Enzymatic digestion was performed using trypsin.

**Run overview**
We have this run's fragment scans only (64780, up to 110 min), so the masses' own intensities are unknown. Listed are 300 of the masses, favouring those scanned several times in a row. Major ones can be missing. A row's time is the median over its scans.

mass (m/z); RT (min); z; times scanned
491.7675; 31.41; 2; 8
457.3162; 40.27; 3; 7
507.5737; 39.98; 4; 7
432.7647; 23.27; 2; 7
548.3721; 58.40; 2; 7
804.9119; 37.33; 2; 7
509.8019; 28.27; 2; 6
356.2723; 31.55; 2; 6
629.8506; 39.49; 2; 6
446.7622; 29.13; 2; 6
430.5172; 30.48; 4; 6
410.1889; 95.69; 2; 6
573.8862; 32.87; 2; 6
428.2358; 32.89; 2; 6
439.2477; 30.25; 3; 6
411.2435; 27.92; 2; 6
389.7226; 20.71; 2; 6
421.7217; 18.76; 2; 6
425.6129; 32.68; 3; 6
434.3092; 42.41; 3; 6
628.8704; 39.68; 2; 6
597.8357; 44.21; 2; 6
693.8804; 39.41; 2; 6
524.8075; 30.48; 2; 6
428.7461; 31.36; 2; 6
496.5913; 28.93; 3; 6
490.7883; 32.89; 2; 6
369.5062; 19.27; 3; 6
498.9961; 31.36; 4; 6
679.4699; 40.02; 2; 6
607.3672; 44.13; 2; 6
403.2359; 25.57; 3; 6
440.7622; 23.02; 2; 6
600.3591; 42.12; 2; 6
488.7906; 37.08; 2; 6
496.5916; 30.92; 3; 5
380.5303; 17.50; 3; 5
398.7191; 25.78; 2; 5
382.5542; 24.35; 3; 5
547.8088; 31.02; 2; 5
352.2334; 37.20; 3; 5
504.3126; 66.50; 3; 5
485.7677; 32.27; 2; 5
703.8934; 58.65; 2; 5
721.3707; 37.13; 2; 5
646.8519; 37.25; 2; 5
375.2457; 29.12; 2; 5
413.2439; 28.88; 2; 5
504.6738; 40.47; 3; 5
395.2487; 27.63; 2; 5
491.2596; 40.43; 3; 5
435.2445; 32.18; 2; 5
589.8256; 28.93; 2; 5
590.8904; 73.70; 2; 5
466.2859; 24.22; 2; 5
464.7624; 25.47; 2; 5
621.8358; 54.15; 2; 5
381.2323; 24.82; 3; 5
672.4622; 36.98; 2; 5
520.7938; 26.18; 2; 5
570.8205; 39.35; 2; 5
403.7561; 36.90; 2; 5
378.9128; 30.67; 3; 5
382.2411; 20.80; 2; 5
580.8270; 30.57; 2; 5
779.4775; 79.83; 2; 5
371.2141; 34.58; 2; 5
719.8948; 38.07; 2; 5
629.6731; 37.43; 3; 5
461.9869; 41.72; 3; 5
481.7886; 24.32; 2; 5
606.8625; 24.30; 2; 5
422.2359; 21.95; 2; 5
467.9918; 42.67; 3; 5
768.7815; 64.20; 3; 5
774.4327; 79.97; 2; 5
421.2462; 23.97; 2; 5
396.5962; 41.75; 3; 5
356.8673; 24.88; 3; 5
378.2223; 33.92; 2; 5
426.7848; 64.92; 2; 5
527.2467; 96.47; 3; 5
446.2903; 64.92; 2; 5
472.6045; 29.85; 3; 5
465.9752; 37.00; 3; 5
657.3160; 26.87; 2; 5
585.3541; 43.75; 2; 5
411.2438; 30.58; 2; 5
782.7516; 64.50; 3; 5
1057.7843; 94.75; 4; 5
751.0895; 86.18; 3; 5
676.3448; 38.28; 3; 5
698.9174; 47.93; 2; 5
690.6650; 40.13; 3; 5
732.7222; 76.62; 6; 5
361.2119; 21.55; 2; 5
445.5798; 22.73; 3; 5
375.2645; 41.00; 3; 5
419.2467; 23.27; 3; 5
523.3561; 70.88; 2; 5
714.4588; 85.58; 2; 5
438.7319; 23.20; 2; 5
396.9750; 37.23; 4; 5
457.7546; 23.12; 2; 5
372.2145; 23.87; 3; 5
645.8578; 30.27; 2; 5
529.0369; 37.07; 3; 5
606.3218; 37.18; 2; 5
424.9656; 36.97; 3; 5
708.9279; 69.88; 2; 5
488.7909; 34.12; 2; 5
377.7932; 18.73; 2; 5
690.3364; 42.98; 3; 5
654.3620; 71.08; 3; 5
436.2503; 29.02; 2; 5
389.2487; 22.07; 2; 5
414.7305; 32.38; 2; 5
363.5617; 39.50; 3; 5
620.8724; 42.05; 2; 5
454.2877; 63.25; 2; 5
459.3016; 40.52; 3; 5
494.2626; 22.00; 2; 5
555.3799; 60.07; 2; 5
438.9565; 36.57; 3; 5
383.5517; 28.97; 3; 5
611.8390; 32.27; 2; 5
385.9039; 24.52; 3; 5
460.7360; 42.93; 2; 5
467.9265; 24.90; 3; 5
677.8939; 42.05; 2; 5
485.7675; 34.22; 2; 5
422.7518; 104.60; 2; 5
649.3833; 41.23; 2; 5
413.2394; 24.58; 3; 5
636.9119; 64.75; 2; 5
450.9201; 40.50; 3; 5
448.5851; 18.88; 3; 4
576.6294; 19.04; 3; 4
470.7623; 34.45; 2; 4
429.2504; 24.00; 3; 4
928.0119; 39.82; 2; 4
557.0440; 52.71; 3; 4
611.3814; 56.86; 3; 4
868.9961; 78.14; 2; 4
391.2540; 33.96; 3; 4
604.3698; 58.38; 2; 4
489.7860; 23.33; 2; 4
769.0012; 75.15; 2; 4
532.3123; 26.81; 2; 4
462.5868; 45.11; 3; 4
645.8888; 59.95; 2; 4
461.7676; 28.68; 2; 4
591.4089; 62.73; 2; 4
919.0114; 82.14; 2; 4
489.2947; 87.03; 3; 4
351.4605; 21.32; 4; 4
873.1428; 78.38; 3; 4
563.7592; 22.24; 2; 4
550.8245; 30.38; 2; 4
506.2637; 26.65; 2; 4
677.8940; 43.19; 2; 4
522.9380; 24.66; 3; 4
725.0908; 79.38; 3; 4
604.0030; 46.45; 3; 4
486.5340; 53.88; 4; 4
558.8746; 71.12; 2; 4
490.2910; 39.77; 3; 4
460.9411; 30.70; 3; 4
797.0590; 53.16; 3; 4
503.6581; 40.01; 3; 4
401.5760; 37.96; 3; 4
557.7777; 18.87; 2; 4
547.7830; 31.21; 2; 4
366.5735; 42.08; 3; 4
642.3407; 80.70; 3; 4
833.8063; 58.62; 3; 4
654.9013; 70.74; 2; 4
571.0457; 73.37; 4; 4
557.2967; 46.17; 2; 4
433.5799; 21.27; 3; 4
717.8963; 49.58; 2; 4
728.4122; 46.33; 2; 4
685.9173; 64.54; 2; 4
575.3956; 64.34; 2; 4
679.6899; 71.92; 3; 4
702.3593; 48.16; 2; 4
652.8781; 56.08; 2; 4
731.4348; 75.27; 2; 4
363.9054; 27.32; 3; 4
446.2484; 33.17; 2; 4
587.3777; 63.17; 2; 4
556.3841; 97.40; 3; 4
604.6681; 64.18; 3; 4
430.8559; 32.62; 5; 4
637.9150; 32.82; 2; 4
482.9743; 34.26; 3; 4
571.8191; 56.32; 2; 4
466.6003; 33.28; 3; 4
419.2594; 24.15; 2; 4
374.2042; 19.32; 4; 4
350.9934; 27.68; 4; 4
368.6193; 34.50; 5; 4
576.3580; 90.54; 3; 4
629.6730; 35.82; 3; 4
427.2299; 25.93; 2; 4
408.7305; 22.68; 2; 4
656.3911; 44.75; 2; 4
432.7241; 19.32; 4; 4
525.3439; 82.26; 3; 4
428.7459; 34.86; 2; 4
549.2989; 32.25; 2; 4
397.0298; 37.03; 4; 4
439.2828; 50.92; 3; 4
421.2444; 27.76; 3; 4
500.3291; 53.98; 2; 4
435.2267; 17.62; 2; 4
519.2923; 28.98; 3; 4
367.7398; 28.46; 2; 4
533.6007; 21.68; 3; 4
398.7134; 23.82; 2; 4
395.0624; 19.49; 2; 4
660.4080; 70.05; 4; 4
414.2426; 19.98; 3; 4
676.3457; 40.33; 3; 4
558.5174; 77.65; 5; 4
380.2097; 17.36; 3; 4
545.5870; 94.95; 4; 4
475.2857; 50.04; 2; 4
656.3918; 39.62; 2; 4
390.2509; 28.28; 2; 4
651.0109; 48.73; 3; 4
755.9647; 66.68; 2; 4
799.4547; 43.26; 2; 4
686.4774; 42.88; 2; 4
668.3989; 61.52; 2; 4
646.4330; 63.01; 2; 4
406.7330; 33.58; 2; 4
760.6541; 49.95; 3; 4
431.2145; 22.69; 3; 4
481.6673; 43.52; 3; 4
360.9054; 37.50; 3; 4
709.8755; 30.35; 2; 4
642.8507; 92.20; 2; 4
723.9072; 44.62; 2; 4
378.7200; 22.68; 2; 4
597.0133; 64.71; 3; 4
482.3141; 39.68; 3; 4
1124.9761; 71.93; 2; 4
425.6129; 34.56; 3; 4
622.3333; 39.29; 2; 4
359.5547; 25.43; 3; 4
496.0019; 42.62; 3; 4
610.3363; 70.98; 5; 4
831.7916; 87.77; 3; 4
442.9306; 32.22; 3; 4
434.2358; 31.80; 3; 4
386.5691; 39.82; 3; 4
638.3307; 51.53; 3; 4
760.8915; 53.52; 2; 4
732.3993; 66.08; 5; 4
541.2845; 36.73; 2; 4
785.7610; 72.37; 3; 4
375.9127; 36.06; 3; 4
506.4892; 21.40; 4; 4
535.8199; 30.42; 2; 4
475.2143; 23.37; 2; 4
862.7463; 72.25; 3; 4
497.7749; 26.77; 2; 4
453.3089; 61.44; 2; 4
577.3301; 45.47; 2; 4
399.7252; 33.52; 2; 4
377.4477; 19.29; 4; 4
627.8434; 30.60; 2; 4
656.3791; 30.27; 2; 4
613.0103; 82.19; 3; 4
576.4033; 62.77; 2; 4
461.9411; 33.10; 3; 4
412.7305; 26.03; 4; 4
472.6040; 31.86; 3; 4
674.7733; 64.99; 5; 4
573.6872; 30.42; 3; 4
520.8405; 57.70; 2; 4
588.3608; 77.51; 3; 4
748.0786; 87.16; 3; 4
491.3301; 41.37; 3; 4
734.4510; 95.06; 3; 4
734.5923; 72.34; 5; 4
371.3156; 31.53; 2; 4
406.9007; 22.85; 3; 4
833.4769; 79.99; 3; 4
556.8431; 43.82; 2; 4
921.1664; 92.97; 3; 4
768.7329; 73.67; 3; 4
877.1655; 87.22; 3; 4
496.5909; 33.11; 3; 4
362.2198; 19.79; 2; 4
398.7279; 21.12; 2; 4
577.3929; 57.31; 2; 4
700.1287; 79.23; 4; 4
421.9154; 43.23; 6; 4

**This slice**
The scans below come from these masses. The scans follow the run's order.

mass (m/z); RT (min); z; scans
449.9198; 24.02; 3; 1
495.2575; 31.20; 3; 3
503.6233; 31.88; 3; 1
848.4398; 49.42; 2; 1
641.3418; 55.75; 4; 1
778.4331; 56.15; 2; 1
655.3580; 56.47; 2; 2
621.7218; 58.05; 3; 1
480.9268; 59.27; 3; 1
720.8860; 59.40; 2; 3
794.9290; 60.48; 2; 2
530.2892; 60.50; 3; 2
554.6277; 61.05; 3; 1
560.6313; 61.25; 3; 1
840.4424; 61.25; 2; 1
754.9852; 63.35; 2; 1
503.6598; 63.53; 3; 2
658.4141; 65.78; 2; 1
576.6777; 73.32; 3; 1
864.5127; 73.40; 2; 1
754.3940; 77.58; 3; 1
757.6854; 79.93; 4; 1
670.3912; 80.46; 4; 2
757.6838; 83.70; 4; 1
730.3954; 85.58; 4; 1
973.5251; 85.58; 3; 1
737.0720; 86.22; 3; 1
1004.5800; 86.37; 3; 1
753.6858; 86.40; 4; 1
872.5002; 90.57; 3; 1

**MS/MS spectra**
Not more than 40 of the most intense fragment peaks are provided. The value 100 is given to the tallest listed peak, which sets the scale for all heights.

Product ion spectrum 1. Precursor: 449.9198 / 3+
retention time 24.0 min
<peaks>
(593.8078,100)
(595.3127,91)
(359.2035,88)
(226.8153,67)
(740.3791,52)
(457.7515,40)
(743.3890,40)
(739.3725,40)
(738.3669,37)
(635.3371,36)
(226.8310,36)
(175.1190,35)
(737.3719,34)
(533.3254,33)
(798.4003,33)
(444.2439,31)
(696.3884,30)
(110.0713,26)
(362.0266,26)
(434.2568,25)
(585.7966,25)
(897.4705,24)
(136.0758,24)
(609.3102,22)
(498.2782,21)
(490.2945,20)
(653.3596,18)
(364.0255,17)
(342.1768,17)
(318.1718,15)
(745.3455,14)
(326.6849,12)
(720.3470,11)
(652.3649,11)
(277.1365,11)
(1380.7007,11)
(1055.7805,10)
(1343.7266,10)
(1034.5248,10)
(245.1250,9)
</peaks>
Ions assigned: {"175.1190": "y(1)+ +R", "359.2035": "y(3)+ +PS", "652.3649": "y(5)+ +HR", "326.6849": "y(5)++", "457.7515": "y(7)++ +VY", "434.2568": "b(1)+ +[TMTpro]-E", "533.3254": "b(2)+ +V", "696.3884": "b(3)+ +Y", "245.1250": "y(2)-NH3+", "342.1768": "y(3)-NH3+", "498.2782": "y(4)-NH3+", "635.3371": "y(5)-NH3+", "318.1718": "y(5)-NH3++", "798.4003": "y(6)-NH3+", "897.4705": "y(7)-NH3+", "444.2439": "prec-NH3+++", "110.0713": "Imm-H", "136.0758": "Imm-Y"}
Best candidate: [TMTpro]-EVYHRPSR (likely, 80%)

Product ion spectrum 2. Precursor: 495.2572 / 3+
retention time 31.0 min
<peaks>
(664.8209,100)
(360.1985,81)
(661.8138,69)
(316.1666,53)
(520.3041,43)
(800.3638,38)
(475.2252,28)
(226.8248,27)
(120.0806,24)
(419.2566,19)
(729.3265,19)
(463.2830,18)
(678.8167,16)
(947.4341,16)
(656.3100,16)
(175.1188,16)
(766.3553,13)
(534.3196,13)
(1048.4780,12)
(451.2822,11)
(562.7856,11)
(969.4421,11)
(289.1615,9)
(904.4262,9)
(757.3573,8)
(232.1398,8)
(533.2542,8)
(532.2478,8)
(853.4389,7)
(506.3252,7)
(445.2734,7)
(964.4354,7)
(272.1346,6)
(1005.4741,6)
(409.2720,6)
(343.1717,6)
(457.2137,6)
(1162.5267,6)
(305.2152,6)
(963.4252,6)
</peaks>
Ions assigned: {"175.1188": "y(1)+ +R", "232.1398": "y(2)+ +G", "289.1615": "y(3)+ +G", "360.1985": "y(4)+ +A", "475.2252": "y(5)+ +D", "316.1666": "y(6)++ +R", "533.2542": "y(10)++", "419.2566": "b(1)+ +[TMTpro]-N", "520.3041": "b(2)+ +T", "853.4389": "b(5)+ +FAD", "562.7856": "b(7)++ +RD", "272.1346": "y(3)-NH3+", "343.1717": "y(4)-NH3+", "457.2137": "y(5)-H2O+", "729.3265": "y(7)-NH3+", "800.3638": "y(8)-NH3+", "947.4341": "y(9)-NH3+", "1048.4780": "y(10)-NH3+", "120.0806": "Imm-F", "305.2152": "tag ion"}
Best candidate: [TMTpro]-NTFADRDAGGR (confident, 99%)

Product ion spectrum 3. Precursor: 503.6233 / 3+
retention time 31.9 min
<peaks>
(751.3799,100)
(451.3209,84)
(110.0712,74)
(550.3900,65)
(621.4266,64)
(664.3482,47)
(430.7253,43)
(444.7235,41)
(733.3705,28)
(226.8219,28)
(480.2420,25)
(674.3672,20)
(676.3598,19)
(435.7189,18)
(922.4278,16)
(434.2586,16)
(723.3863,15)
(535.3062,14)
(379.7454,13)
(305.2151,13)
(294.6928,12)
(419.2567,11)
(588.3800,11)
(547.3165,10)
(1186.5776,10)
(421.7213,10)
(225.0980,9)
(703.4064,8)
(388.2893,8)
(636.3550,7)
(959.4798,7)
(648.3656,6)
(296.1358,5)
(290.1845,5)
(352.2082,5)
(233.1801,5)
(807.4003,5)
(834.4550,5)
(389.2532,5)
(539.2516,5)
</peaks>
Ions assigned: {"451.3209": "y(1)+ +K[TMTpro]", "550.3900": "y(2)+ +V", "621.4266": "y(3)+ +A", "379.7454": "y(4)++ +H", "434.2586": "b(1)+ +[TMTpro]-Q[Deamidated]", "535.3062": "b(2)+ +T", "664.3482": "b(3)+ +E", "751.3799": "b(4)+ +S", "444.7235": "b(5)++ +H", "959.4798": "b(6)+ +A", "480.2420": "b(6)++", "733.3705": "b(4)-H2O+", "435.7189": "b(5)-H2O++", "636.3550": "a(3)+", "723.3863": "a(4)+", "225.0980": "SH internal", "296.1358": "SHA internal", "110.0712": "Imm-H", "305.2151": "tag ion"}
Best candidate: [TMTpro]-Q[Deamidated]TESHAVK[TMTpro] (confident, 99%)

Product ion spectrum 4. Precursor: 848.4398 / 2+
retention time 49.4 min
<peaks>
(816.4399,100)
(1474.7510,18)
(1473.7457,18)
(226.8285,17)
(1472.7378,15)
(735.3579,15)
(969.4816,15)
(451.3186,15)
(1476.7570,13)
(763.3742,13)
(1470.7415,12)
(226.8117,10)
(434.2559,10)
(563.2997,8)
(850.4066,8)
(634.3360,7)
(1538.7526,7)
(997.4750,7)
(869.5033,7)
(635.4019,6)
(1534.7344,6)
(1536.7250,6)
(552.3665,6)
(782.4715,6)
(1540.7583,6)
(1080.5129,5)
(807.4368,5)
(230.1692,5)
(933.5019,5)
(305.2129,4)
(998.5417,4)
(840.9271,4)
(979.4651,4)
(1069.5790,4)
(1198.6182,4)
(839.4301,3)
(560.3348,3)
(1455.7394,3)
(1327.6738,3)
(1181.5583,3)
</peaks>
Ions assigned: {"451.3186": "y(1)+ +K[TMTpro]", "552.3665": "y(2)+ +T", "933.5019": "y(5)+ +SFM[Oxidation]", "434.2559": "b(1)+ +[TMTpro]-E", "563.2997": "b(2)+ +E", "634.3360": "b(3)+ +A", "763.3742": "b(4)+ +E", "850.4066": "b(5)+ +S", "997.4750": "b(6)+ +F", "635.4019": "y(3)-CH4SO+", "782.4715": "y(4)-CH4SO+", "869.5033": "y(5)-CH4SO+", "998.5417": "y(6)-CH4SO+", "1069.5790": "y(7)-CH4SO+", "1198.6182": "y(8)-CH4SO+", "979.4651": "b(6)-H2O+", "1080.5129": "b(7)-CH4SO+", "1181.5583": "b(8)-CH4SO+", "969.4816": "a(6)+", "816.4399": "prec-CH4SO++", "839.4301": "prec-H2O++", "305.2129": "tag ion"}
Best candidate: [TMTpro]-EEAESFM[Oxidation]TK[TMTpro] (confident, 99%)

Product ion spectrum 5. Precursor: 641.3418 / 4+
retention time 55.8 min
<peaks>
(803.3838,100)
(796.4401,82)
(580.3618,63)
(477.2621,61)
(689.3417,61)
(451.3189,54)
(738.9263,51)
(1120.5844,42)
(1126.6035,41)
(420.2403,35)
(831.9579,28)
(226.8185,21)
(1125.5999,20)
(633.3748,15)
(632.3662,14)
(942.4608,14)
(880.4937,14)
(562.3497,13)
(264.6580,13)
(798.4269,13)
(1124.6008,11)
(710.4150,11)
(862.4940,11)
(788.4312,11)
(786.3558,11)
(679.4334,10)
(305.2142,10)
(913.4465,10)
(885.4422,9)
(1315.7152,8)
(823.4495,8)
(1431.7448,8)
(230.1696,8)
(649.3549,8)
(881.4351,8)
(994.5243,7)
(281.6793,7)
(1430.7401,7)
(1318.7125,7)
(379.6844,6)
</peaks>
Ions assigned: {"451.3189": "y(1)+ +K[TMTpro]", "580.3618": "y(2)+ +E", "679.4334": "y(3)+ +V", "710.4150": "y(9)++", "738.9263": "y(10)++ +G", "796.4401": "y(11)++ +N[Deamidated]", "831.9579": "y(12)++ +A", "420.2403": "b(1)+ +[TMTpro]-D", "477.2621": "b(2)+ +G", "689.3417": "b(4)+ +PD", "803.3838": "b(5)+ +N", "885.4422": "b(14)++", "942.4608": "b(15)++ +N", "562.3497": "y(2)-H2O+", "281.6793": "y(2)-H2O++", "823.4495": "y(12)-NH3++", "786.3558": "b(5)-NH3+", "305.2142": "tag ion"}
Best candidate: [TMTpro]-DGPDNPAN[Deamidated]GPRPLYNVEK[TMTpro] (confident, 98%)

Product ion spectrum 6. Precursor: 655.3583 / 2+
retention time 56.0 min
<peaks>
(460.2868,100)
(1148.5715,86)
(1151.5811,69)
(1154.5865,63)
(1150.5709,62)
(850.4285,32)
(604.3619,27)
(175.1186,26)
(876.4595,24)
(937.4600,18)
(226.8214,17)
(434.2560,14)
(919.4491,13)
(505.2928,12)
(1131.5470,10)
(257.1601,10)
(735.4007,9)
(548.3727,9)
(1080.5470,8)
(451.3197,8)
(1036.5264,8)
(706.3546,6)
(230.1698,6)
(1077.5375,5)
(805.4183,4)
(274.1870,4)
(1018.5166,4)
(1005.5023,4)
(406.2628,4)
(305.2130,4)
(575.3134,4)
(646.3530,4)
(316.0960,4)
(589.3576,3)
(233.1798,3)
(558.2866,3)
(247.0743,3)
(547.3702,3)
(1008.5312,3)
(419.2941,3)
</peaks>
Ions assigned: {"175.1186": "y(1)+ +R", "274.1870": "y(2)+ +V", "460.2868": "y(4)+ +SV", "575.3134": "y(5)+ +D", "706.3546": "y(6)+ +M", "805.4183": "y(7)+ +V", "876.4595": "y(8)+ +A", "434.2560": "b(1)+ +[TMTpro]-E", "505.2928": "b(2)+ +A", "604.3619": "b(3)+ +V", "735.4007": "b(4)+ +M", "850.4285": "b(5)+ +D", "937.4600": "b(6)+ +S", "1036.5264": "b(7)+ +V", "257.1601": "y(2)-NH3+", "558.2866": "y(5)-NH3+", "919.4491": "b(6)-H2O+", "1018.5166": "b(7)-H2O+", "406.2628": "a(1)+", "1008.5312": "a(7)+", "646.3530": "prec-H2O++", "247.0743": "MD internal", "305.2130": "tag ion"}
Best candidate: [TMTpro]-EAVMDSVVR (confident, 99%)

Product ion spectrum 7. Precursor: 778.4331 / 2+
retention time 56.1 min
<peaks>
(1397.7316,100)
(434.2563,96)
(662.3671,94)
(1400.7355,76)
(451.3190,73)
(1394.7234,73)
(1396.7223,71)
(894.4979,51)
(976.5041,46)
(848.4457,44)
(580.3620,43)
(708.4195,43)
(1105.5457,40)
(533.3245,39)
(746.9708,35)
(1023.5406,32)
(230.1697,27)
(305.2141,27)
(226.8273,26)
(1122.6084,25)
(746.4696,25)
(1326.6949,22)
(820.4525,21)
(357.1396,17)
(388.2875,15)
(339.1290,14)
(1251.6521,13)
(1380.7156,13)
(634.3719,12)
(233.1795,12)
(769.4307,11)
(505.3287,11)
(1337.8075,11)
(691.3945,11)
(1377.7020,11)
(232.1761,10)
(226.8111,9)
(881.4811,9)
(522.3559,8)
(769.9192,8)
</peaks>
Ions assigned: {"451.3190": "y(1)+ +K[TMTpro]", "580.3620": "y(2)+ +E", "708.4195": "y(3)+ +Q", "894.4979": "y(4)+ +W", "1023.5406": "y(5)+ +E", "1122.6084": "y(6)+ +V", "434.2563": "b(1)+ +[TMTpro]-E", "533.3245": "b(2)+ +V", "662.3671": "b(3)+ +E", "848.4457": "b(4)+ +W", "976.5041": "b(5)+ +Q", "1105.5457": "b(6)+ +E", "691.3945": "y(3)-NH3+", "505.3287": "a(2)+", "634.3719": "a(3)+", "820.4525": "a(4)+", "769.4307": "prec-H2O++", "769.9192": "prec-NH3++", "305.2141": "tag ion"}
Best candidate: [TMTpro]-EVEWQEK[TMTpro] (confident, 99%)

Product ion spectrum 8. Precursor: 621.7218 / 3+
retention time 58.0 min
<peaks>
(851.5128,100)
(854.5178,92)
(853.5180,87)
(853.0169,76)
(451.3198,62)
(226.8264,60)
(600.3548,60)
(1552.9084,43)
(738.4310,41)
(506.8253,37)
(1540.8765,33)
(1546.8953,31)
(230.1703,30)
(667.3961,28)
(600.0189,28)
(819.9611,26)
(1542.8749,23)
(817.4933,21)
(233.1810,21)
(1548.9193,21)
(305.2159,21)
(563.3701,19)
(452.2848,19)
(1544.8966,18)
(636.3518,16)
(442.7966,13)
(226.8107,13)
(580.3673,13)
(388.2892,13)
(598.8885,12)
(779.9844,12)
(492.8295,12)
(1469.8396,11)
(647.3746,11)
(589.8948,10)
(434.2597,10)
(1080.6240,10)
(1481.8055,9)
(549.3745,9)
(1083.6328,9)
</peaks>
Ions assigned: {"451.3198": "y(1)+ +K[TMTpro]", "580.3673": "y(2)+ +E", "667.3961": "y(3)+ +S", "738.4310": "y(4)+ +A", "851.5128": "y(5)+ +I", "452.2848": "b(1)+ +[TMTpro]-F", "442.7966": "b(2)++ +K[TMTpro]", "506.8253": "b(3)++ +Q", "563.3701": "b(4)++ +I", "598.8885": "b(5)++ +A", "305.2159": "tag ion"}
Best candidate: [TMTpro]-FK[TMTpro]QIASEK[TMTpro] (confident, 99%)

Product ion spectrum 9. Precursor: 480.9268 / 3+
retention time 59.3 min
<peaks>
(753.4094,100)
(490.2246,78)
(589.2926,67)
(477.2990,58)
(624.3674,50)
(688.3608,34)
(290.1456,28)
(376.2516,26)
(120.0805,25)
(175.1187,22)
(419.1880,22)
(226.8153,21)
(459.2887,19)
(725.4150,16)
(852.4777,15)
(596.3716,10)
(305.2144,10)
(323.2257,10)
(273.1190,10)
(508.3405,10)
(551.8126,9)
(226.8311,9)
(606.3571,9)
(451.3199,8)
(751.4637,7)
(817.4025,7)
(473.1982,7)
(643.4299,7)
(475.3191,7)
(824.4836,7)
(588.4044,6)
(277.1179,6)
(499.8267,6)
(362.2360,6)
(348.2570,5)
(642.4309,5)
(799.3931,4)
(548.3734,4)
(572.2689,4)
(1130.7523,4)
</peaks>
Ions assigned: {"175.1187": "y(1)+ +R", "290.1456": "y(2)+ +D", "419.1880": "y(3)+ +E", "490.2246": "y(4)+ +A", "589.2926": "y(5)+ +V", "688.3608": "y(6)+ +V", "817.4025": "y(7)+ +E", "376.2516": "b(1)+ +[TMTpro]-A", "477.2990": "b(2)+ +T", "624.3674": "b(3)+ +F", "753.4094": "b(4)+ +E", "852.4777": "b(5)+ +V", "273.1190": "y(2)-NH3+", "473.1982": "y(4)-NH3+", "572.2689": "y(5)-NH3+", "799.3931": "y(7)-H2O+", "459.2887": "b(2)-H2O+", "606.3571": "b(3)-H2O+", "348.2570": "a(1)+", "596.3716": "a(3)+", "725.4150": "a(4)+", "824.4836": "a(5)+", "277.1179": "FE internal", "120.0805": "Imm-F", "305.2144": "tag ion"}
Best candidate: [TMTpro]-ATFEVVAEDR (confident, 99%)

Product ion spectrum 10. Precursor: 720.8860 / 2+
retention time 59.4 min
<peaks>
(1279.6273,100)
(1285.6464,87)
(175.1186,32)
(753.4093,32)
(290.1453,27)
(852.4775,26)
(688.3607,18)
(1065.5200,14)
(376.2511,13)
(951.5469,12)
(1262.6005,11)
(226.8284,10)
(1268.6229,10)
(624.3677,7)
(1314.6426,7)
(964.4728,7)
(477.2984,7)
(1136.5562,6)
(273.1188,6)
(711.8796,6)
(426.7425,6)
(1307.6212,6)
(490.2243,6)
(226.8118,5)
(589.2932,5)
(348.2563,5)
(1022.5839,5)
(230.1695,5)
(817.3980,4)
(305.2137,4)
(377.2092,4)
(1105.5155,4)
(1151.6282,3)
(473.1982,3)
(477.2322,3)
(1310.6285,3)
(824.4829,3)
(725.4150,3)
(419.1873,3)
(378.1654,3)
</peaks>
Same neutral mass as scan 9, at another charge and at about the same time. The peaks in common include that scan's b(5)+, y(1)+, y(2)+, y(3)+, y(4)+, y(5)+, y(6)+ and y(7)+.
Ions assigned: {"175.1186": "y(1)+ +R", "290.1453": "y(2)+ +D", "419.1873": "y(3)+ +E", "490.2243": "y(4)+ +A", "589.2932": "y(5)+ +V", "688.3607": "y(6)+ +V", "817.3980": "y(7)+ +E", "964.4728": "y(8)+ +F", "1065.5200": "y(9)+ +T", "376.2511": "b(1)+ +[TMTpro]-A", "477.2984": "b(2)+ +T", "624.3677": "b(3)+ +F", "753.4093": "b(4)+ +E", "852.4775": "b(5)+ +V", "951.5469": "b(6)+ +V", "1022.5839": "b(7)+ +A", "1151.6282": "b(8)+ +E", "273.1188": "y(2)-NH3+", "473.1982": "y(4)-NH3+", "348.2563": "a(1)+", "725.4150": "a(4)+", "824.4829": "a(5)+", "711.8796": "prec-H2O++", "378.1654": "TFE internal", "477.2322": "TFEV internal", "305.2137": "tag ion"}
Best candidate: [TMTpro]-ATFEVVAEDR (confident, 99%)

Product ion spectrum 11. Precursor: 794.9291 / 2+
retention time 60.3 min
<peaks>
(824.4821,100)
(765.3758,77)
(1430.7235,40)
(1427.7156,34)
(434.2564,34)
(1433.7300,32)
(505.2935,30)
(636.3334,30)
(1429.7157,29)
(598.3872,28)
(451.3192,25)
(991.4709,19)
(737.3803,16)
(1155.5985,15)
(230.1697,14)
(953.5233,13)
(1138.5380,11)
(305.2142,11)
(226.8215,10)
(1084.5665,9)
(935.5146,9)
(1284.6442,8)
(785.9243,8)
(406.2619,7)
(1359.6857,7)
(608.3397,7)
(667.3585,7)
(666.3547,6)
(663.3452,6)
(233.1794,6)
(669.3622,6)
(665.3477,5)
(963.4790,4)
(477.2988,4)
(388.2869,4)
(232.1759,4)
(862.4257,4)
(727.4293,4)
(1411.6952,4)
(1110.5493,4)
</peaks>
Ions assigned: {"451.3192": "y(1)+ +K[TMTpro]", "598.3872": "y(2)+ +F", "727.4293": "y(3)+ +E", "824.4821": "y(4)+ +P", "953.5233": "y(5)+ +E", "1084.5665": "y(6)+ +M", "1155.5985": "y(7)+ +A", "434.2564": "b(1)+ +[TMTpro]-E", "505.2935": "b(2)+ +A", "636.3334": "b(3)+ +M", "765.3758": "b(4)+ +E", "862.4257": "b(5)+ +P", "991.4709": "b(6)+ +E", "1138.5380": "b(7)+ +F", "935.5146": "y(5)-H2O+", "406.2619": "a(1)+", "477.2988": "a(2)+", "608.3397": "a(3)+", "737.3803": "a(4)+", "963.4790": "a(6)+", "1110.5493": "a(7)+", "785.9243": "prec-H2O++", "305.2142": "tag ion"}
Best candidate: [TMTpro]-EAMEPEFK[TMTpro] (confident, 99%)

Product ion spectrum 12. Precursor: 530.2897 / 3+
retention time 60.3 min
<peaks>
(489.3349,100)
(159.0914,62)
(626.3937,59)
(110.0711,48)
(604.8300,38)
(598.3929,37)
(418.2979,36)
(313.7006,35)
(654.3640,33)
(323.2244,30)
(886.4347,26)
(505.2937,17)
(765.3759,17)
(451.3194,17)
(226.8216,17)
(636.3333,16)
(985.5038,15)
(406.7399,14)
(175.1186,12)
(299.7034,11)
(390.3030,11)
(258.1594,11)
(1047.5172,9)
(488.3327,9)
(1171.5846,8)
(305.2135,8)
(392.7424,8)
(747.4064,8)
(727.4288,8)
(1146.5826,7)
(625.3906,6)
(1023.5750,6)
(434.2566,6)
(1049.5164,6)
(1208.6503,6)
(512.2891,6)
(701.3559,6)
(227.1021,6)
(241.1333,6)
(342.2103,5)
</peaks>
Same neutral mass as scan 11, in a different charge state and at about the same time. Recurring here: that scan's b(1)+, b(2)+, b(3)+, b(4)+, y(1)+, y(2)+ and y(3)+.
Ions assigned: {"451.3194": "y(1)+ +K[TMTpro]", "598.3929": "y(2)+ +F", "727.4288": "y(3)+ +E", "434.2566": "b(1)+ +[TMTpro]-E", "505.2937": "b(2)+ +A", "636.3333": "b(3)+ +M", "765.3759": "b(4)+ +E", "305.2135": "tag ion"}
Best candidate: [TMTpro]-EAMEPEFK[TMTpro] (confident, 99%)

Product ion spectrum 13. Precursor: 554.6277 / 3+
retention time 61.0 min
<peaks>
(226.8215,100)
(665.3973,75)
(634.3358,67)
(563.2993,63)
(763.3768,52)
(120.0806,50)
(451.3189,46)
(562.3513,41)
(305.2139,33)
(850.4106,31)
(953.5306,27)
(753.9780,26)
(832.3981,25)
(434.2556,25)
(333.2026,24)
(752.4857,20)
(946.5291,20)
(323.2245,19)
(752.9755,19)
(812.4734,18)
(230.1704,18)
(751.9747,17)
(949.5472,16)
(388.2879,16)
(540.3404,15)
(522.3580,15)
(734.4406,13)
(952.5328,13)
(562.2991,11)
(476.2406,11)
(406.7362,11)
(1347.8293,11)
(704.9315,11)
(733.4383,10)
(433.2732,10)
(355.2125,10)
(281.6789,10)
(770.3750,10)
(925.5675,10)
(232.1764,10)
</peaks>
Relative to scan 4, this peptide measures about 34.00 Da lighter. Recurring here: scan 4's b(1)+, b(2)+, b(3)+, b(4)+, b(5)+ and y(1)+.
Ions assigned: {"451.3189": "y(1)+ +K[TMTpro]", "665.3973": "y(3)+ +MT[Dehydrated]", "333.2026": "y(3)++", "406.7362": "y(4)++ +F", "434.2556": "b(1)+ +[TMTpro]-E", "563.2993": "b(2)+ +E", "634.3358": "b(3)+ +A", "763.3768": "b(4)+ +E", "850.4106": "b(5)+ +S", "832.3981": "b(5)-H2O+", "120.0806": "Imm-F", "305.2139": "tag ion"}
Best candidate: [TMTpro]-EEAESFMT[Dehydrated]K[TMTpro] (probable, 85%)

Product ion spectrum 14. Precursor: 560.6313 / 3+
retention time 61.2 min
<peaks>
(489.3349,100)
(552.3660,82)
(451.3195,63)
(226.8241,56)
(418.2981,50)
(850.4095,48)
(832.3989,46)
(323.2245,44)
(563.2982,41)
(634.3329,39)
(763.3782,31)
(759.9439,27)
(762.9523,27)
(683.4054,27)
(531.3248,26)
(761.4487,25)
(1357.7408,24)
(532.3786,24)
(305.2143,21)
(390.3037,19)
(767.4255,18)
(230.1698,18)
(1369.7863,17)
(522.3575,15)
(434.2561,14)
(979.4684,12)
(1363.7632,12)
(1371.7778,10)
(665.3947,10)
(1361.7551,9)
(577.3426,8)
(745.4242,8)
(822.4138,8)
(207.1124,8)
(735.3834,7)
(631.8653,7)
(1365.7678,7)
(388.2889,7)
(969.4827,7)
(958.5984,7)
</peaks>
Against scan 4, the neutral mass is about 15.99 Da lighter. Shared peaks include that scan's b(1)+, b(2)+, b(3)+, b(4)+, b(5)+, y(1)+ and y(2)+.
Ions assigned: {"451.3195": "y(1)+ +K[TMTpro]", "552.3660": "y(2)+ +T", "683.4054": "y(3)+ +M", "434.2561": "b(1)+ +[TMTpro]-E", "563.2982": "b(2)+ +E", "634.3329": "b(3)+ +A", "763.3782": "b(4)+ +E", "850.4095": "b(5)+ +S", "665.3947": "y(3)-H2O+", "832.3989": "b(5)-H2O+", "979.4684": "b(6)-H2O+", "735.3834": "a(4)+", "822.4138": "a(5)+", "305.2143": "tag ion"}
Best candidate: [TMTpro]-EEAESFMTK[TMTpro] (confident, 99%)

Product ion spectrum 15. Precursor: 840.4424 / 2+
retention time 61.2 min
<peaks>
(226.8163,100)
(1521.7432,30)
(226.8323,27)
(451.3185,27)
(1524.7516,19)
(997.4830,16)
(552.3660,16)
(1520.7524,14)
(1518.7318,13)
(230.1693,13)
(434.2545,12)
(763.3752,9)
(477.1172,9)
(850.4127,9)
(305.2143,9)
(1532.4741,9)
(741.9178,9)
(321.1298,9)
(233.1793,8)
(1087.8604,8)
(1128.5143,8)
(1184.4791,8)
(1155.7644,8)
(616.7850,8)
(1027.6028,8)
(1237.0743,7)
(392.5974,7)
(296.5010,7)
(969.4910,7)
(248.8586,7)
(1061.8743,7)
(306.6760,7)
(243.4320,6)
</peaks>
Same neutral mass as scan 14, in a different charge state and at about the same time. The peaks in common include that scan's b(1)+, b(4)+, b(5)+, y(1)+ and y(2)+.
Ions assigned: {"451.3185": "y(1)+ +K[TMTpro]", "552.3660": "y(2)+ +T", "434.2545": "b(1)+ +[TMTpro]-E", "763.3752": "b(4)+ +EAE", "850.4127": "b(5)+ +S", "997.4830": "b(6)+ +F", "1128.5143": "b(7)+ +M", "305.2143": "tag ion"}
Best candidate: [TMTpro]-EEAESFMTK[TMTpro] (confident, 99%)

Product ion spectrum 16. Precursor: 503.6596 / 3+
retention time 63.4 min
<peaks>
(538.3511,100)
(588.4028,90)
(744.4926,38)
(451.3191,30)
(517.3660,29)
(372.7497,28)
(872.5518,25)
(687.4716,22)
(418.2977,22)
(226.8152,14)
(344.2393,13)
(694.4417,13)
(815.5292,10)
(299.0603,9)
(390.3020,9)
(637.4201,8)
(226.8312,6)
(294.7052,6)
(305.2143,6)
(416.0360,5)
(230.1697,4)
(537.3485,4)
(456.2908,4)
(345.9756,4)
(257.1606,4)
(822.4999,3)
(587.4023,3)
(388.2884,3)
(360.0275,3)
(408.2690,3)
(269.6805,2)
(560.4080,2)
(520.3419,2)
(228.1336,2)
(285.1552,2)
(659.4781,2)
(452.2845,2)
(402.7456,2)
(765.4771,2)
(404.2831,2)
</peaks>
Ions assigned: {"451.3191": "y(1)+ +K[TMTpro]", "538.3511": "y(2)+ +S", "269.6805": "y(2)++", "637.4201": "y(3)+ +V", "694.4417": "y(4)+ +G", "765.4771": "y(5)+ +A", "822.4999": "y(6)+ +G", "418.2977": "b(1)+ +[TMTpro]-I", "517.3660": "b(2)+ +V", "588.4028": "b(3)+ +A", "687.4716": "b(4)+ +V", "744.4926": "b(5)+ +G", "815.5292": "b(6)+ +A", "872.5518": "b(7)+ +G", "520.3419": "y(2)-H2O+", "402.7456": "y(6)-H2O++", "452.2845": "y(7)-H2O++", "390.3020": "a(1)+", "560.4080": "a(3)+", "659.4781": "a(4)+", "228.1336": "AVG internal", "285.1552": "VGAG internal", "305.2143": "tag ion"}
Best candidate: [TMTpro]-IVAVGAGVSK[TMTpro] (confident, 99%)

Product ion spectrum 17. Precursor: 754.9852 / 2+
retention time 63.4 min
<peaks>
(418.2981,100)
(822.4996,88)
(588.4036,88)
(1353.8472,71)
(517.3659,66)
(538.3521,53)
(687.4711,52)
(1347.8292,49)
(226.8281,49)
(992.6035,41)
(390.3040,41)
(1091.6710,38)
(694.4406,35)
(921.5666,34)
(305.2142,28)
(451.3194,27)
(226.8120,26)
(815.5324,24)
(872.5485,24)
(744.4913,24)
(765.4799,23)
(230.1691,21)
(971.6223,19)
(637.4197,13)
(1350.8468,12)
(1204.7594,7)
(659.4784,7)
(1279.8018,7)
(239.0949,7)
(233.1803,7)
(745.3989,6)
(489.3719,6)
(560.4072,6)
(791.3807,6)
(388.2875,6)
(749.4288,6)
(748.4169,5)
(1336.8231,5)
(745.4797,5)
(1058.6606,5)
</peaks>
The same neutral mass as scan 16, in a different charge state and at about the same time. Recurring here: scan 16's b(6)+, b(7)+, y(1)+, y(2)+, y(3)+, y(4)+, y(5)+ and y(6)+.
Ions assigned: {"451.3194": "y(1)+ +K[TMTpro]", "538.3521": "y(2)+ +S", "637.4197": "y(3)+ +V", "694.4406": "y(4)+ +G", "765.4799": "y(5)+ +A", "822.4996": "y(6)+ +G", "921.5666": "y(7)+ +V", "992.6035": "y(8)+ +A", "1091.6710": "y(9)+ +V", "418.2981": "b(1)+ +[TMTpro]-I", "517.3659": "b(2)+ +V", "588.4036": "b(3)+ +A", "687.4711": "b(4)+ +V", "744.4913": "b(5)+ +G", "815.5324": "b(6)+ +A", "872.5485": "b(7)+ +G", "971.6223": "b(8)+ +V", "1058.6606": "b(9)+ +S", "390.3040": "a(1)+", "489.3719": "a(2)+", "560.4072": "a(3)+", "659.4784": "a(4)+", "305.2142": "tag ion"}
Best candidate: [TMTpro]-IVAVGAGVSK[TMTpro] (confident, 99%)

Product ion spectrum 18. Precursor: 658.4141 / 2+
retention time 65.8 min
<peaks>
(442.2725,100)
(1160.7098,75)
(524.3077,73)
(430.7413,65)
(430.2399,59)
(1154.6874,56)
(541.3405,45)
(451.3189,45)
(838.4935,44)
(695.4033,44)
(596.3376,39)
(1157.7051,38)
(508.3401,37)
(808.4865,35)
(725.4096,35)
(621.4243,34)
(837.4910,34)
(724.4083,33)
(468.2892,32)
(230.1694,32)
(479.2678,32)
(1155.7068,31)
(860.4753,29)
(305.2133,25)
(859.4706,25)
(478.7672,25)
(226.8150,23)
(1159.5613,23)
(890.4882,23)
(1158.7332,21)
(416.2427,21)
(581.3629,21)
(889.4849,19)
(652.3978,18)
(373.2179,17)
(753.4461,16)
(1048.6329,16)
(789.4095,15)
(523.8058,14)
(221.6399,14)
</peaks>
Ions assigned: {"451.3189": "y(1)+ +K[TMTpro]", "508.3401": "y(2)+ +G", "621.4243": "y(3)+ +L", "596.3376": "b(3)+ +[TMTpro]-GSF", "695.4033": "b(4)+ +V", "808.4865": "b(5)+ +L", "305.2133": "tag ion"}
Best candidate: [TMTpro]-GSFVLGK[TMTpro] (probable, 95%)

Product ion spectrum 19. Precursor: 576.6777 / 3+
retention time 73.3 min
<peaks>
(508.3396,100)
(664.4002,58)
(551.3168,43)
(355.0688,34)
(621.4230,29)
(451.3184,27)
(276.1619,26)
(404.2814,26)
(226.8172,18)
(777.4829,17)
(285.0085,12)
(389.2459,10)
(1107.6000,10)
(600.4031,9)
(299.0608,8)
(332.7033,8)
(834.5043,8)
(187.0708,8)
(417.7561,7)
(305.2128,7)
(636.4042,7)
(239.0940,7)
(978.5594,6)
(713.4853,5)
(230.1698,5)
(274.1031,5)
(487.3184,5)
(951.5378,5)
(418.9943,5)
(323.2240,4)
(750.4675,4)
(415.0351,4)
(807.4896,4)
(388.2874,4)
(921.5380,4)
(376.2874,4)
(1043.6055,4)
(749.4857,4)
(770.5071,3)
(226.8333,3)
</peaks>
Ions assigned: {"451.3184": "y(1)+ +K[TMTpro]", "508.3396": "y(2)+ +G", "621.4230": "y(3)+ +L", "750.4675": "y(4)+ +E", "807.4896": "y(5)+ +G", "951.5378": "y(7)+ +GS", "404.2814": "b(1)+ +[TMTpro]-V", "551.3168": "b(2)+ +M[Oxidation]", "664.4002": "b(3)+ +L", "777.4829": "b(4)+ +L", "834.5043": "b(5)+ +G", "921.5380": "b(6)+ +S", "978.5594": "b(7)+ +G", "1107.6000": "b(8)+ +E", "487.3184": "b(2)-CH4SO+", "600.4031": "b(3)-CH4SO+", "713.4853": "b(4)-CH4SO+", "770.5071": "b(5)-CH4SO+", "1043.6055": "b(8)-CH4SO+", "376.2874": "a(1)+", "636.4042": "a(3)+", "749.4857": "a(4)+", "187.0708": "GE internal", "274.1031": "SGE internal", "305.2128": "tag ion"}
Best candidate: [TMTpro]-VM[Oxidation]LLGSGELGK[TMTpro] (confident, 99%)

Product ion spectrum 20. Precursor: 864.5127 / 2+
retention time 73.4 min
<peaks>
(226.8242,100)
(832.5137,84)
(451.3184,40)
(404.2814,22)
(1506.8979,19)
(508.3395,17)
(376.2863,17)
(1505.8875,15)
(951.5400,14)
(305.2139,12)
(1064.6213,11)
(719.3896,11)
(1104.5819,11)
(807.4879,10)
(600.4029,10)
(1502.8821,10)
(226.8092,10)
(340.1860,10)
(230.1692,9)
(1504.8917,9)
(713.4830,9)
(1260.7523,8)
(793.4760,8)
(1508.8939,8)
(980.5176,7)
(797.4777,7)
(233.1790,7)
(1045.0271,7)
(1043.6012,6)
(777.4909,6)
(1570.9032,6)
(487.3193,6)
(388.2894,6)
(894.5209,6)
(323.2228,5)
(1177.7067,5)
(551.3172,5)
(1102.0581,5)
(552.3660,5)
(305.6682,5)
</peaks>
The same neutral mass as scan 19, at another charge and at about the same time. Shared peaks include that scan's b(1)+, b(2)+, b(4)+, y(1)+, y(2)+, y(5)+ and y(7)+.
Ions assigned: {"451.3184": "y(1)+ +K[TMTpro]", "508.3395": "y(2)+ +G", "807.4879": "y(5)+ +GEL", "894.5209": "y(6)+ +S", "951.5400": "y(7)+ +G", "1064.6213": "y(8)+ +L", "1177.7067": "y(9)+ +L", "404.2814": "b(1)+ +[TMTpro]-V", "551.3172": "b(2)+ +M[Oxidation]", "777.4909": "b(4)+ +LL", "1260.7523": "y(10)-CH4SO+", "487.3193": "b(2)-CH4SO+", "600.4029": "b(3)-CH4SO+", "713.4830": "b(4)-CH4SO+", "1043.6012": "b(8)-CH4SO+", "376.2863": "a(1)+", "832.5137": "prec-CH4SO++", "305.2139": "tag ion"}
Best candidate: [TMTpro]-VM[Oxidation]LLGSGELGK[TMTpro] (confident, 99%)

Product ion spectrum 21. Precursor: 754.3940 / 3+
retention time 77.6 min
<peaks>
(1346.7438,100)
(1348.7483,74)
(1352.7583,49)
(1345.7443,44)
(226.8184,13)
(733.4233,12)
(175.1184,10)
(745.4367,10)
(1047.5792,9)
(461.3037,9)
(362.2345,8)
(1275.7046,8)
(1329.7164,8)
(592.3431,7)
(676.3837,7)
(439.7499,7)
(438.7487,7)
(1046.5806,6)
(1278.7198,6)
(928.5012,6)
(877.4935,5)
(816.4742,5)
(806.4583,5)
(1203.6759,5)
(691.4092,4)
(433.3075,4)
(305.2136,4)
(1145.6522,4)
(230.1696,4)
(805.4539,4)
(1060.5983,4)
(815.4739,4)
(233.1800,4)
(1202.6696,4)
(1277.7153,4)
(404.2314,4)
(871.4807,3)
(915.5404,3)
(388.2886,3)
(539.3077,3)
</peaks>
Ions assigned: {"676.3837": "b(3)+ +[TMTpro]-EIE", "733.4233": "b(7)++", "871.4807": "b(9)++ +FE", "928.5012": "b(10)++ +N", "305.2136": "tag ion"}
Best candidate: [TMTpro]-EIELEDK[TMTpro]FENMGAQ (possible, 40%)

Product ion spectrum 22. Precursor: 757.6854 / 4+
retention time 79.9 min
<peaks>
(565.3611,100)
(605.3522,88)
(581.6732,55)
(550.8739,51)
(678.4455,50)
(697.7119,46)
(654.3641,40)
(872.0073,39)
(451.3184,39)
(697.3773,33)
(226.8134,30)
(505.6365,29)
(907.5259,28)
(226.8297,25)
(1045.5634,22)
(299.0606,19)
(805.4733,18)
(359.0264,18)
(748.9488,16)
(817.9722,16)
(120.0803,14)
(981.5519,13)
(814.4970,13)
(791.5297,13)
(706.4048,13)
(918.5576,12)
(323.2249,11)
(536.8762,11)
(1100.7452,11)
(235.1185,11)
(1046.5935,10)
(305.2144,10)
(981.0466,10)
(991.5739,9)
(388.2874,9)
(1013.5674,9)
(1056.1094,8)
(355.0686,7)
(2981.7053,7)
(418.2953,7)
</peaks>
Ions assigned: {"451.3184": "y(1)+ +K[TMTpro]", "565.3611": "y(2)+ +N", "678.4455": "y(3)+ +I", "791.5297": "y(4)+ +L", "1100.7452": "b(4)+", "550.8739": "b(4)++", "505.6365": "b(8)+++", "814.4970": "b(9)++ +I", "872.0073": "b(10)++ +D", "581.6732": "b(10)+++", "907.5259": "b(11)++ +A", "605.3522": "b(11)+++", "981.0466": "b(12)++ +M[Oxidation]", "654.3641": "b(12)+++", "1045.5634": "b(13)++ +E", "697.3773": "b(13)+++", "748.9488": "b(8)-H2O++", "235.1185": "HP internal", "120.0803": "Imm-F", "305.2144": "tag ion", "697.7119": "b(13)+++ iso1", "981.5519": "b(12)++ iso1"}
Best candidate: [TMTpro]-K[TMTpro]IIHPMGEIDAM[Oxidation]EFLINK[TMTpro] (confident, 98%)

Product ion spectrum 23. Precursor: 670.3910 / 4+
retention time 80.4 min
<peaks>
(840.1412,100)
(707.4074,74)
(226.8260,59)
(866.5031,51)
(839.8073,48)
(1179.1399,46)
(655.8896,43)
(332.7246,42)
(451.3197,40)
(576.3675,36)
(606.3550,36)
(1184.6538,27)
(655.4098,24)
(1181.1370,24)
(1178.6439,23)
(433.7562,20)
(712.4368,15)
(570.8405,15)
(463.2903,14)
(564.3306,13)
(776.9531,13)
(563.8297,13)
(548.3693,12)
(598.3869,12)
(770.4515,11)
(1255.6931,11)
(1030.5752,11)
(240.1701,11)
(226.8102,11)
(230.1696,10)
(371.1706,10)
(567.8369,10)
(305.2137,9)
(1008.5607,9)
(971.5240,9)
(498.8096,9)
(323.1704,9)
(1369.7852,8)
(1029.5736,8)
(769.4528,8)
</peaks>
Ions assigned: {"332.7246": "y(3)++ +K[TMTpro]GR", "563.8297": "y(7)++", "1255.6931": "y(8)+ +E", "971.5240": "y(16)++", "463.2903": "b(3)++ +[TMTpro]-K[TMTpro]GM", "498.8096": "b(4)++ +A", "570.8405": "b(6)++ +SG", "606.3550": "b(7)++ +A", "655.8896": "b(8)++ +V", "712.4368": "b(9)++ +I", "776.9531": "b(10)++ +E", "305.2137": "tag ion", "564.3306": "y(7)++ iso1"}
Best candidate: [TMTpro]-K[TMTpro]GMASGAVIESFLDK[TMTpro]GR (confident, 99%)

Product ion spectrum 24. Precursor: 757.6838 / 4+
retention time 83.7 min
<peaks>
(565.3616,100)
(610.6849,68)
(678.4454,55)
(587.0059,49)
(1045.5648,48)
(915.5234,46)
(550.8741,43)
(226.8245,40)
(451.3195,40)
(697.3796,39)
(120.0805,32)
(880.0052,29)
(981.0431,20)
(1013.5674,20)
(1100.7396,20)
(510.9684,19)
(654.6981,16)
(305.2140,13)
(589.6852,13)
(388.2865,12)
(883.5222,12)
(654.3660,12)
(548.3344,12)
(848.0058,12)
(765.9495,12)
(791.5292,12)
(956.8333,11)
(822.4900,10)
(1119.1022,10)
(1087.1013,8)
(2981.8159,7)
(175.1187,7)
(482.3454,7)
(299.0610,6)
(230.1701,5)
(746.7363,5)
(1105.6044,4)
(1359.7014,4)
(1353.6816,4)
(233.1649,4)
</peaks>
Same precursor as scan 22, but 4 min later. A modification may sit on another residue here, which would move the fragments between the two sites. Recurring here: scan 22's b(12)++, b(12)+++, b(13)++, b(13)+++, y(1)+, y(2)+, y(3)+ and y(4)+.
Ions assigned: {"451.3195": "y(1)+ +K[TMTpro]", "565.3616": "y(2)+ +N", "678.4454": "y(3)+ +I", "791.5292": "y(4)+ +L", "482.3454": "b(3)++ +[TMTpro]-K[TMTpro]II", "1100.7396": "b(4)+ +H", "550.8741": "b(4)++", "765.9495": "b(8)++", "510.9684": "b(8)+++", "822.4900": "b(9)++ +I", "880.0052": "b(10)++ +D", "587.0059": "b(10)+++", "915.5234": "b(11)++ +A", "610.6849": "b(11)+++", "981.0431": "b(12)++ +M", "654.3660": "b(12)+++", "1045.5648": "b(13)++ +E", "697.3796": "b(13)+++", "1119.1022": "b(14)++ +F", "548.3344": "y(2)-NH3+", "120.0805": "Imm-F", "305.2140": "tag ion", "654.6981": "b(12)+++ iso1"}
Best candidate: [TMTpro]-K[TMTpro]IIHPM[Oxidation]GEIDAMEFLINK[TMTpro] (confident, 99%)

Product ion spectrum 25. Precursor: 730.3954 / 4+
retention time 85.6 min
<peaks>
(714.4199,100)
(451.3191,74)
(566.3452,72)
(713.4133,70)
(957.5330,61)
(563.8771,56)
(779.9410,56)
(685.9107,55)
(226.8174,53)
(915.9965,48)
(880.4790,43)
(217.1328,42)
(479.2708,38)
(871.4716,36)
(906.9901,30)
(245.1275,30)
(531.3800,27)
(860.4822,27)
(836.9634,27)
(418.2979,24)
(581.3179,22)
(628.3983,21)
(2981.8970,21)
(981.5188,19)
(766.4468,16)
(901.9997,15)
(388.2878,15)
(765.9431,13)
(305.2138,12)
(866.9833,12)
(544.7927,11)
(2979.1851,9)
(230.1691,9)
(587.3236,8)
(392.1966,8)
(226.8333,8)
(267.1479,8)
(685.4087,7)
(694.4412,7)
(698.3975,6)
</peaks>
Ions assigned: {"451.3191": "y(1)+ +K[TMTpro]", "566.3452": "y(2)+ +D", "713.4133": "y(3)+ +F", "860.4822": "y(4)+ +F", "957.5330": "y(5)+ +P", "479.2708": "y(5)++", "544.7927": "y(6)++ +M", "418.2979": "b(1)+ +[TMTpro]-L", "531.3800": "b(2)+ +L", "694.4412": "b(3)+ +Y", "563.8771": "b(4)++ +K[TMTpro]", "628.3983": "b(5)++ +E", "685.9107": "b(6)++ +D", "714.4199": "b(7)++ +G", "779.9410": "b(8)++ +M", "836.9634": "b(9)++ +N", "880.4790": "b(10)++ +S", "915.9965": "b(11)++ +A", "981.5188": "b(12)++ +M", "871.4716": "b(10)-H2O++", "906.9901": "b(11)-H2O++", "217.1328": "PF-CO internal", "245.1275": "PF internal", "392.1966": "PFF internal", "305.2138": "tag ion"}
Best candidate: [TMTpro]-LLYK[TMTpro]EDGMNSAMPFFDK[TMTpro] (confident, 99%)

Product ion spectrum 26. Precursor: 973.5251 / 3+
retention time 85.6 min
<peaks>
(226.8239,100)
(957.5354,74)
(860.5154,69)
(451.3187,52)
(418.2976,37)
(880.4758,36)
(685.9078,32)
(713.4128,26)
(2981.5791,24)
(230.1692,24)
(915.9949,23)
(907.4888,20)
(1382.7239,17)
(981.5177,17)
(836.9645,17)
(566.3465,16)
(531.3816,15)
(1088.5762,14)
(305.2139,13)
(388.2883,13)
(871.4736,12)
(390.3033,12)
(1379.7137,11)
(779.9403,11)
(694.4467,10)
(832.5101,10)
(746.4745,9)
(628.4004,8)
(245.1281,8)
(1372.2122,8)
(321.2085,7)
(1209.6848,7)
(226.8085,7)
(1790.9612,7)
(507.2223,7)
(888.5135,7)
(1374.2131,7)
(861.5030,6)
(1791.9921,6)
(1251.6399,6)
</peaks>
The same neutral mass as scan 25, at another charge and at about the same time. Recurring here: that scan's b(9)++, b(10)++, b(11)++, b(12)++, y(1)+, y(2)+, y(3)+ and y(5)+.
Ions assigned: {"451.3187": "y(1)+ +K[TMTpro]", "566.3465": "y(2)+ +D", "713.4128": "y(3)+ +F", "957.5354": "y(5)+ +PF", "1088.5762": "y(6)+ +M", "418.2976": "b(1)+ +[TMTpro]-L", "531.3816": "b(2)+ +L", "694.4467": "b(3)+ +Y", "628.4004": "b(5)++ +K[TMTpro]E", "685.9078": "b(6)++ +D", "779.9403": "b(8)++ +GM", "836.9645": "b(9)++ +N", "880.4758": "b(10)++ +S", "915.9949": "b(11)++ +A", "981.5177": "b(12)++ +M", "871.4736": "b(10)-H2O++", "907.4888": "b(11)-NH3++", "390.3033": "a(1)+", "245.1281": "PF internal", "507.2223": "PFFD internal", "305.2139": "tag ion"}
Best candidate: [TMTpro]-LLYK[TMTpro]EDGMNSAMPFFDK[TMTpro] (confident, 99%)

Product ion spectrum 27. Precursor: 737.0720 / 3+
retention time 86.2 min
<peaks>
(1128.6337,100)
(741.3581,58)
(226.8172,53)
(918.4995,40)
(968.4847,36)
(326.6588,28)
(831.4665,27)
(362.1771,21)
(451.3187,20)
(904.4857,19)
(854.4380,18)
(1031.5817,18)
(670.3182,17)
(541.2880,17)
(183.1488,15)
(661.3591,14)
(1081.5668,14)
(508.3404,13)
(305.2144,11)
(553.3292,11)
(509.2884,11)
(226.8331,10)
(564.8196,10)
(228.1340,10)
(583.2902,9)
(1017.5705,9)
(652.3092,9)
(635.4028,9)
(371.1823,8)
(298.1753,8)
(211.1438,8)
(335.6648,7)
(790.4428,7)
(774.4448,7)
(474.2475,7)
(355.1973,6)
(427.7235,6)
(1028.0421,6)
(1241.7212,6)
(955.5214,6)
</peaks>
Ions assigned: {"661.3591": "y(6)+", "774.4448": "y(7)+ +I", "831.4665": "y(8)+ +G", "918.4995": "y(9)+ +S", "1031.5817": "y(10)+ +L", "1128.6337": "y(11)+ +P", "564.8196": "y(11)++", "1241.7212": "y(12)+ +L", "583.2902": "b(2)+ +[TMTpro]-M[Oxidation]M", "670.3182": "b(3)+ +S", "741.3581": "b(4)+ +A", "854.4380": "b(5)+ +L", "968.4847": "b(6)+ +N", "1081.5668": "b(7)+ +L", "652.3092": "b(3)-H2O+", "790.4428": "b(5)-CH4SO+", "904.4857": "b(6)-CH4SO+", "1017.5705": "b(7)-CH4SO+", "183.1488": "LP-CO internal", "211.1438": "LP internal", "228.1340": "LN internal", "298.1753": "PLS internal", "355.1973": "PLSG internal", "305.2144": "tag ion"}
Best candidate: [TMTpro]-M[Oxidation]MSALNLPLSGIQSTLGR (possible, 60%) or [TMTpro]-MM[Oxidation]SALNLPLSGIQSTLGR (possible, 40%)
Localization is not certain.

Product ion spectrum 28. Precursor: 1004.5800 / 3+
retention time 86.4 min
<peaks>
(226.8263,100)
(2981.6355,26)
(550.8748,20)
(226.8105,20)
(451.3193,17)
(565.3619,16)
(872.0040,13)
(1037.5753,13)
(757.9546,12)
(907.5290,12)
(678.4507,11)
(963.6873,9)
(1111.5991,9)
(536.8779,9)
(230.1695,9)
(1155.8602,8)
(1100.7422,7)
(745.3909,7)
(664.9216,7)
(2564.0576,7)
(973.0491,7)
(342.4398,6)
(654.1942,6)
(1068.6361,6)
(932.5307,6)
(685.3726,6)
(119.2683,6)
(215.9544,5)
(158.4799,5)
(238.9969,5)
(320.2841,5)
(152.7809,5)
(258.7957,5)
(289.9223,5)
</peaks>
Compared with scan 24, the neutral mass is about 15.99 Da lighter. Shared peaks include that scan's b(4)+, b(4)++, y(1)+, y(2)+ and y(3)+. Shifted by that mass, divided by the ion's charge: that scan's b(8)++ to 757.9546, b(10)++ to 872.0040, b(11)++ to 907.5290, b(12)++ to 973.0491, b(13)++ to 1037.5753.
Ions assigned: {"451.3193": "y(1)+ +K[TMTpro]", "565.3619": "y(2)+ +N", "678.4507": "y(3)+ +I", "963.6873": "b(3)+ +[TMTpro]-K[TMTpro]II", "1100.7422": "b(4)+ +H", "550.8748": "b(4)++", "664.9216": "b(6)++ +PM", "757.9546": "b(8)++ +GE", "872.0040": "b(10)++ +ID", "907.5290": "b(11)++ +A", "973.0491": "b(12)++ +M", "1037.5753": "b(13)++ +E"}
Best candidate: [TMTpro]-K[TMTpro]IIHPMGEIDAMEFLINK[TMTpro] (confident, 99%)

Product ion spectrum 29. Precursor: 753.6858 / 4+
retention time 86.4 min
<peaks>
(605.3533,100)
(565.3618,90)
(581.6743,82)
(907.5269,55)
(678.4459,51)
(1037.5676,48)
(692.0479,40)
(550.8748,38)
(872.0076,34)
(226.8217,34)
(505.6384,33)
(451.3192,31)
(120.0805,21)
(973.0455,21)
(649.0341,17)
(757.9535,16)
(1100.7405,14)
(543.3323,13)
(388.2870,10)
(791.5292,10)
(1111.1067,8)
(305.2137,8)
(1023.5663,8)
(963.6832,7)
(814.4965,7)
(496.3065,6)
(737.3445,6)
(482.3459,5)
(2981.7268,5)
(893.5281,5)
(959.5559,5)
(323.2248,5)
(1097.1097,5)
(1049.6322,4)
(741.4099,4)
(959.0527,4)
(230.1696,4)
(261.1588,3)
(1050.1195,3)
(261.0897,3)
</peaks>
Same neutral mass as scan 28, in a different charge state and at about the same time. Shared peaks include scan 28's b(8)++, b(10)++, b(11)++, b(12)++, b(13)++, y(1)+, y(2)+ and y(3)+.
Ions assigned: {"451.3192": "y(1)+ +K[TMTpro]", "565.3618": "y(2)+ +N", "678.4459": "y(3)+ +I", "791.5292": "y(4)+ +L", "963.6832": "b(3)+ +[TMTpro]-K[TMTpro]II", "482.3459": "b(3)++", "1100.7405": "b(4)+ +H", "550.8748": "b(4)++", "757.9535": "b(8)++", "505.6384": "b(8)+++", "814.4965": "b(9)++ +I", "543.3323": "b(9)+++", "872.0076": "b(10)++ +D", "581.6743": "b(10)+++", "907.5269": "b(11)++ +A", "605.3533": "b(11)+++", "973.0455": "b(12)++ +M", "649.0341": "b(12)+++", "1037.5676": "b(13)++ +E", "692.0479": "b(13)+++", "1111.1067": "b(14)++ +F", "1049.6322": "y(6)-H2O+", "261.0897": "ME internal", "261.1588": "FL internal", "120.0805": "Imm-F", "305.2137": "tag ion"}
Best candidate: [TMTpro]-K[TMTpro]IIHPMGEIDAMEFLINK[TMTpro] (confident, 99%)

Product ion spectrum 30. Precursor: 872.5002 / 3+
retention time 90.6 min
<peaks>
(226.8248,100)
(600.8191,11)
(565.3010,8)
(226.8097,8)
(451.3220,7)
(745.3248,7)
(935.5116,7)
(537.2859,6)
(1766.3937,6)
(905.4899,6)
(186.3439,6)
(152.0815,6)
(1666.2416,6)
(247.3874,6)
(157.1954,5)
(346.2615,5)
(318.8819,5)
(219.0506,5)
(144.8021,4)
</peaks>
Ions assigned: none made
Best candidate: unknown

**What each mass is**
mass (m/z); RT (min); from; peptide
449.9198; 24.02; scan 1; [TMTpro]-EVYHRPSR (uncertain)
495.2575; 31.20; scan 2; [TMTpro]-NTFADRDAGGR
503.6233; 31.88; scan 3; [TMTpro]-Q[Deamidated]TESHAVK[TMTpro]
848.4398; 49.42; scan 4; [TMTpro]-EEAESFM[Oxidation]TK[TMTpro]
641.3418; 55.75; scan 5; [TMTpro]-DGPDNPAN[Deamidated]GPRPLYNVEK[TMTpro]
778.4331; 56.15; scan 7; [TMTpro]-EVEWQEK[TMTpro]
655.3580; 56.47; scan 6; [TMTpro]-EAVMDSVVR
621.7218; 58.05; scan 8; [TMTpro]-FK[TMTpro]QIASEK[TMTpro]
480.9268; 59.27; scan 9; [TMTpro]-ATFEVVAEDR
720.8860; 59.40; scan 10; [TMTpro]-ATFEVVAEDR
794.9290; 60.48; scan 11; [TMTpro]-EAMEPEFK[TMTpro]
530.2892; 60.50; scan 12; [TMTpro]-EAMEPEFK[TMTpro]
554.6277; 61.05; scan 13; [TMTpro]-EEAESFMT[Dehydrated]K[TMTpro]
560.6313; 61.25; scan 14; [TMTpro]-EEAESFMTK[TMTpro]
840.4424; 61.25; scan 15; [TMTpro]-EEAESFMTK[TMTpro]
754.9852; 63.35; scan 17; [TMTpro]-IVAVGAGVSK[TMTpro]
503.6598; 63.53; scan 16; [TMTpro]-IVAVGAGVSK[TMTpro]
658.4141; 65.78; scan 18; [TMTpro]-GSFVLGK[TMTpro]
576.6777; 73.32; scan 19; [TMTpro]-VM[Oxidation]LLGSGELGK[TMTpro]
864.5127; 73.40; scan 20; [TMTpro]-VM[Oxidation]LLGSGELGK[TMTpro]
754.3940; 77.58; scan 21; [TMTpro]-EIELEDK[TMTpro]FENMGAQ (only a guess)
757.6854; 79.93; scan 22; [TMTpro]-K[TMTpro]IIHPMGEIDAM[Oxidation]EFLINK[TMTpro]
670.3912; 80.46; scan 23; [TMTpro]-K[TMTpro]GMASGAVIESFLDK[TMTpro]GR
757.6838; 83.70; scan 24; [TMTpro]-K[TMTpro]IIHPM[Oxidation]GEIDAMEFLINK[TMTpro]
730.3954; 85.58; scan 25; [TMTpro]-LLYK[TMTpro]EDGMNSAMPFFDK[TMTpro]
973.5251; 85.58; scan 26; [TMTpro]-LLYK[TMTpro]EDGMNSAMPFFDK[TMTpro]
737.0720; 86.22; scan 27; [TMTpro]-M[Oxidation]MSALNLPLSGIQSTLGR (site uncertain)
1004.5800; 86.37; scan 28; [TMTpro]-K[TMTpro]IIHPMGEIDAMEFLINK[TMTpro]
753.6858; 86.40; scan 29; [TMTpro]-K[TMTpro]IIHPMGEIDAMEFLINK[TMTpro]
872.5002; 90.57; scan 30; unknown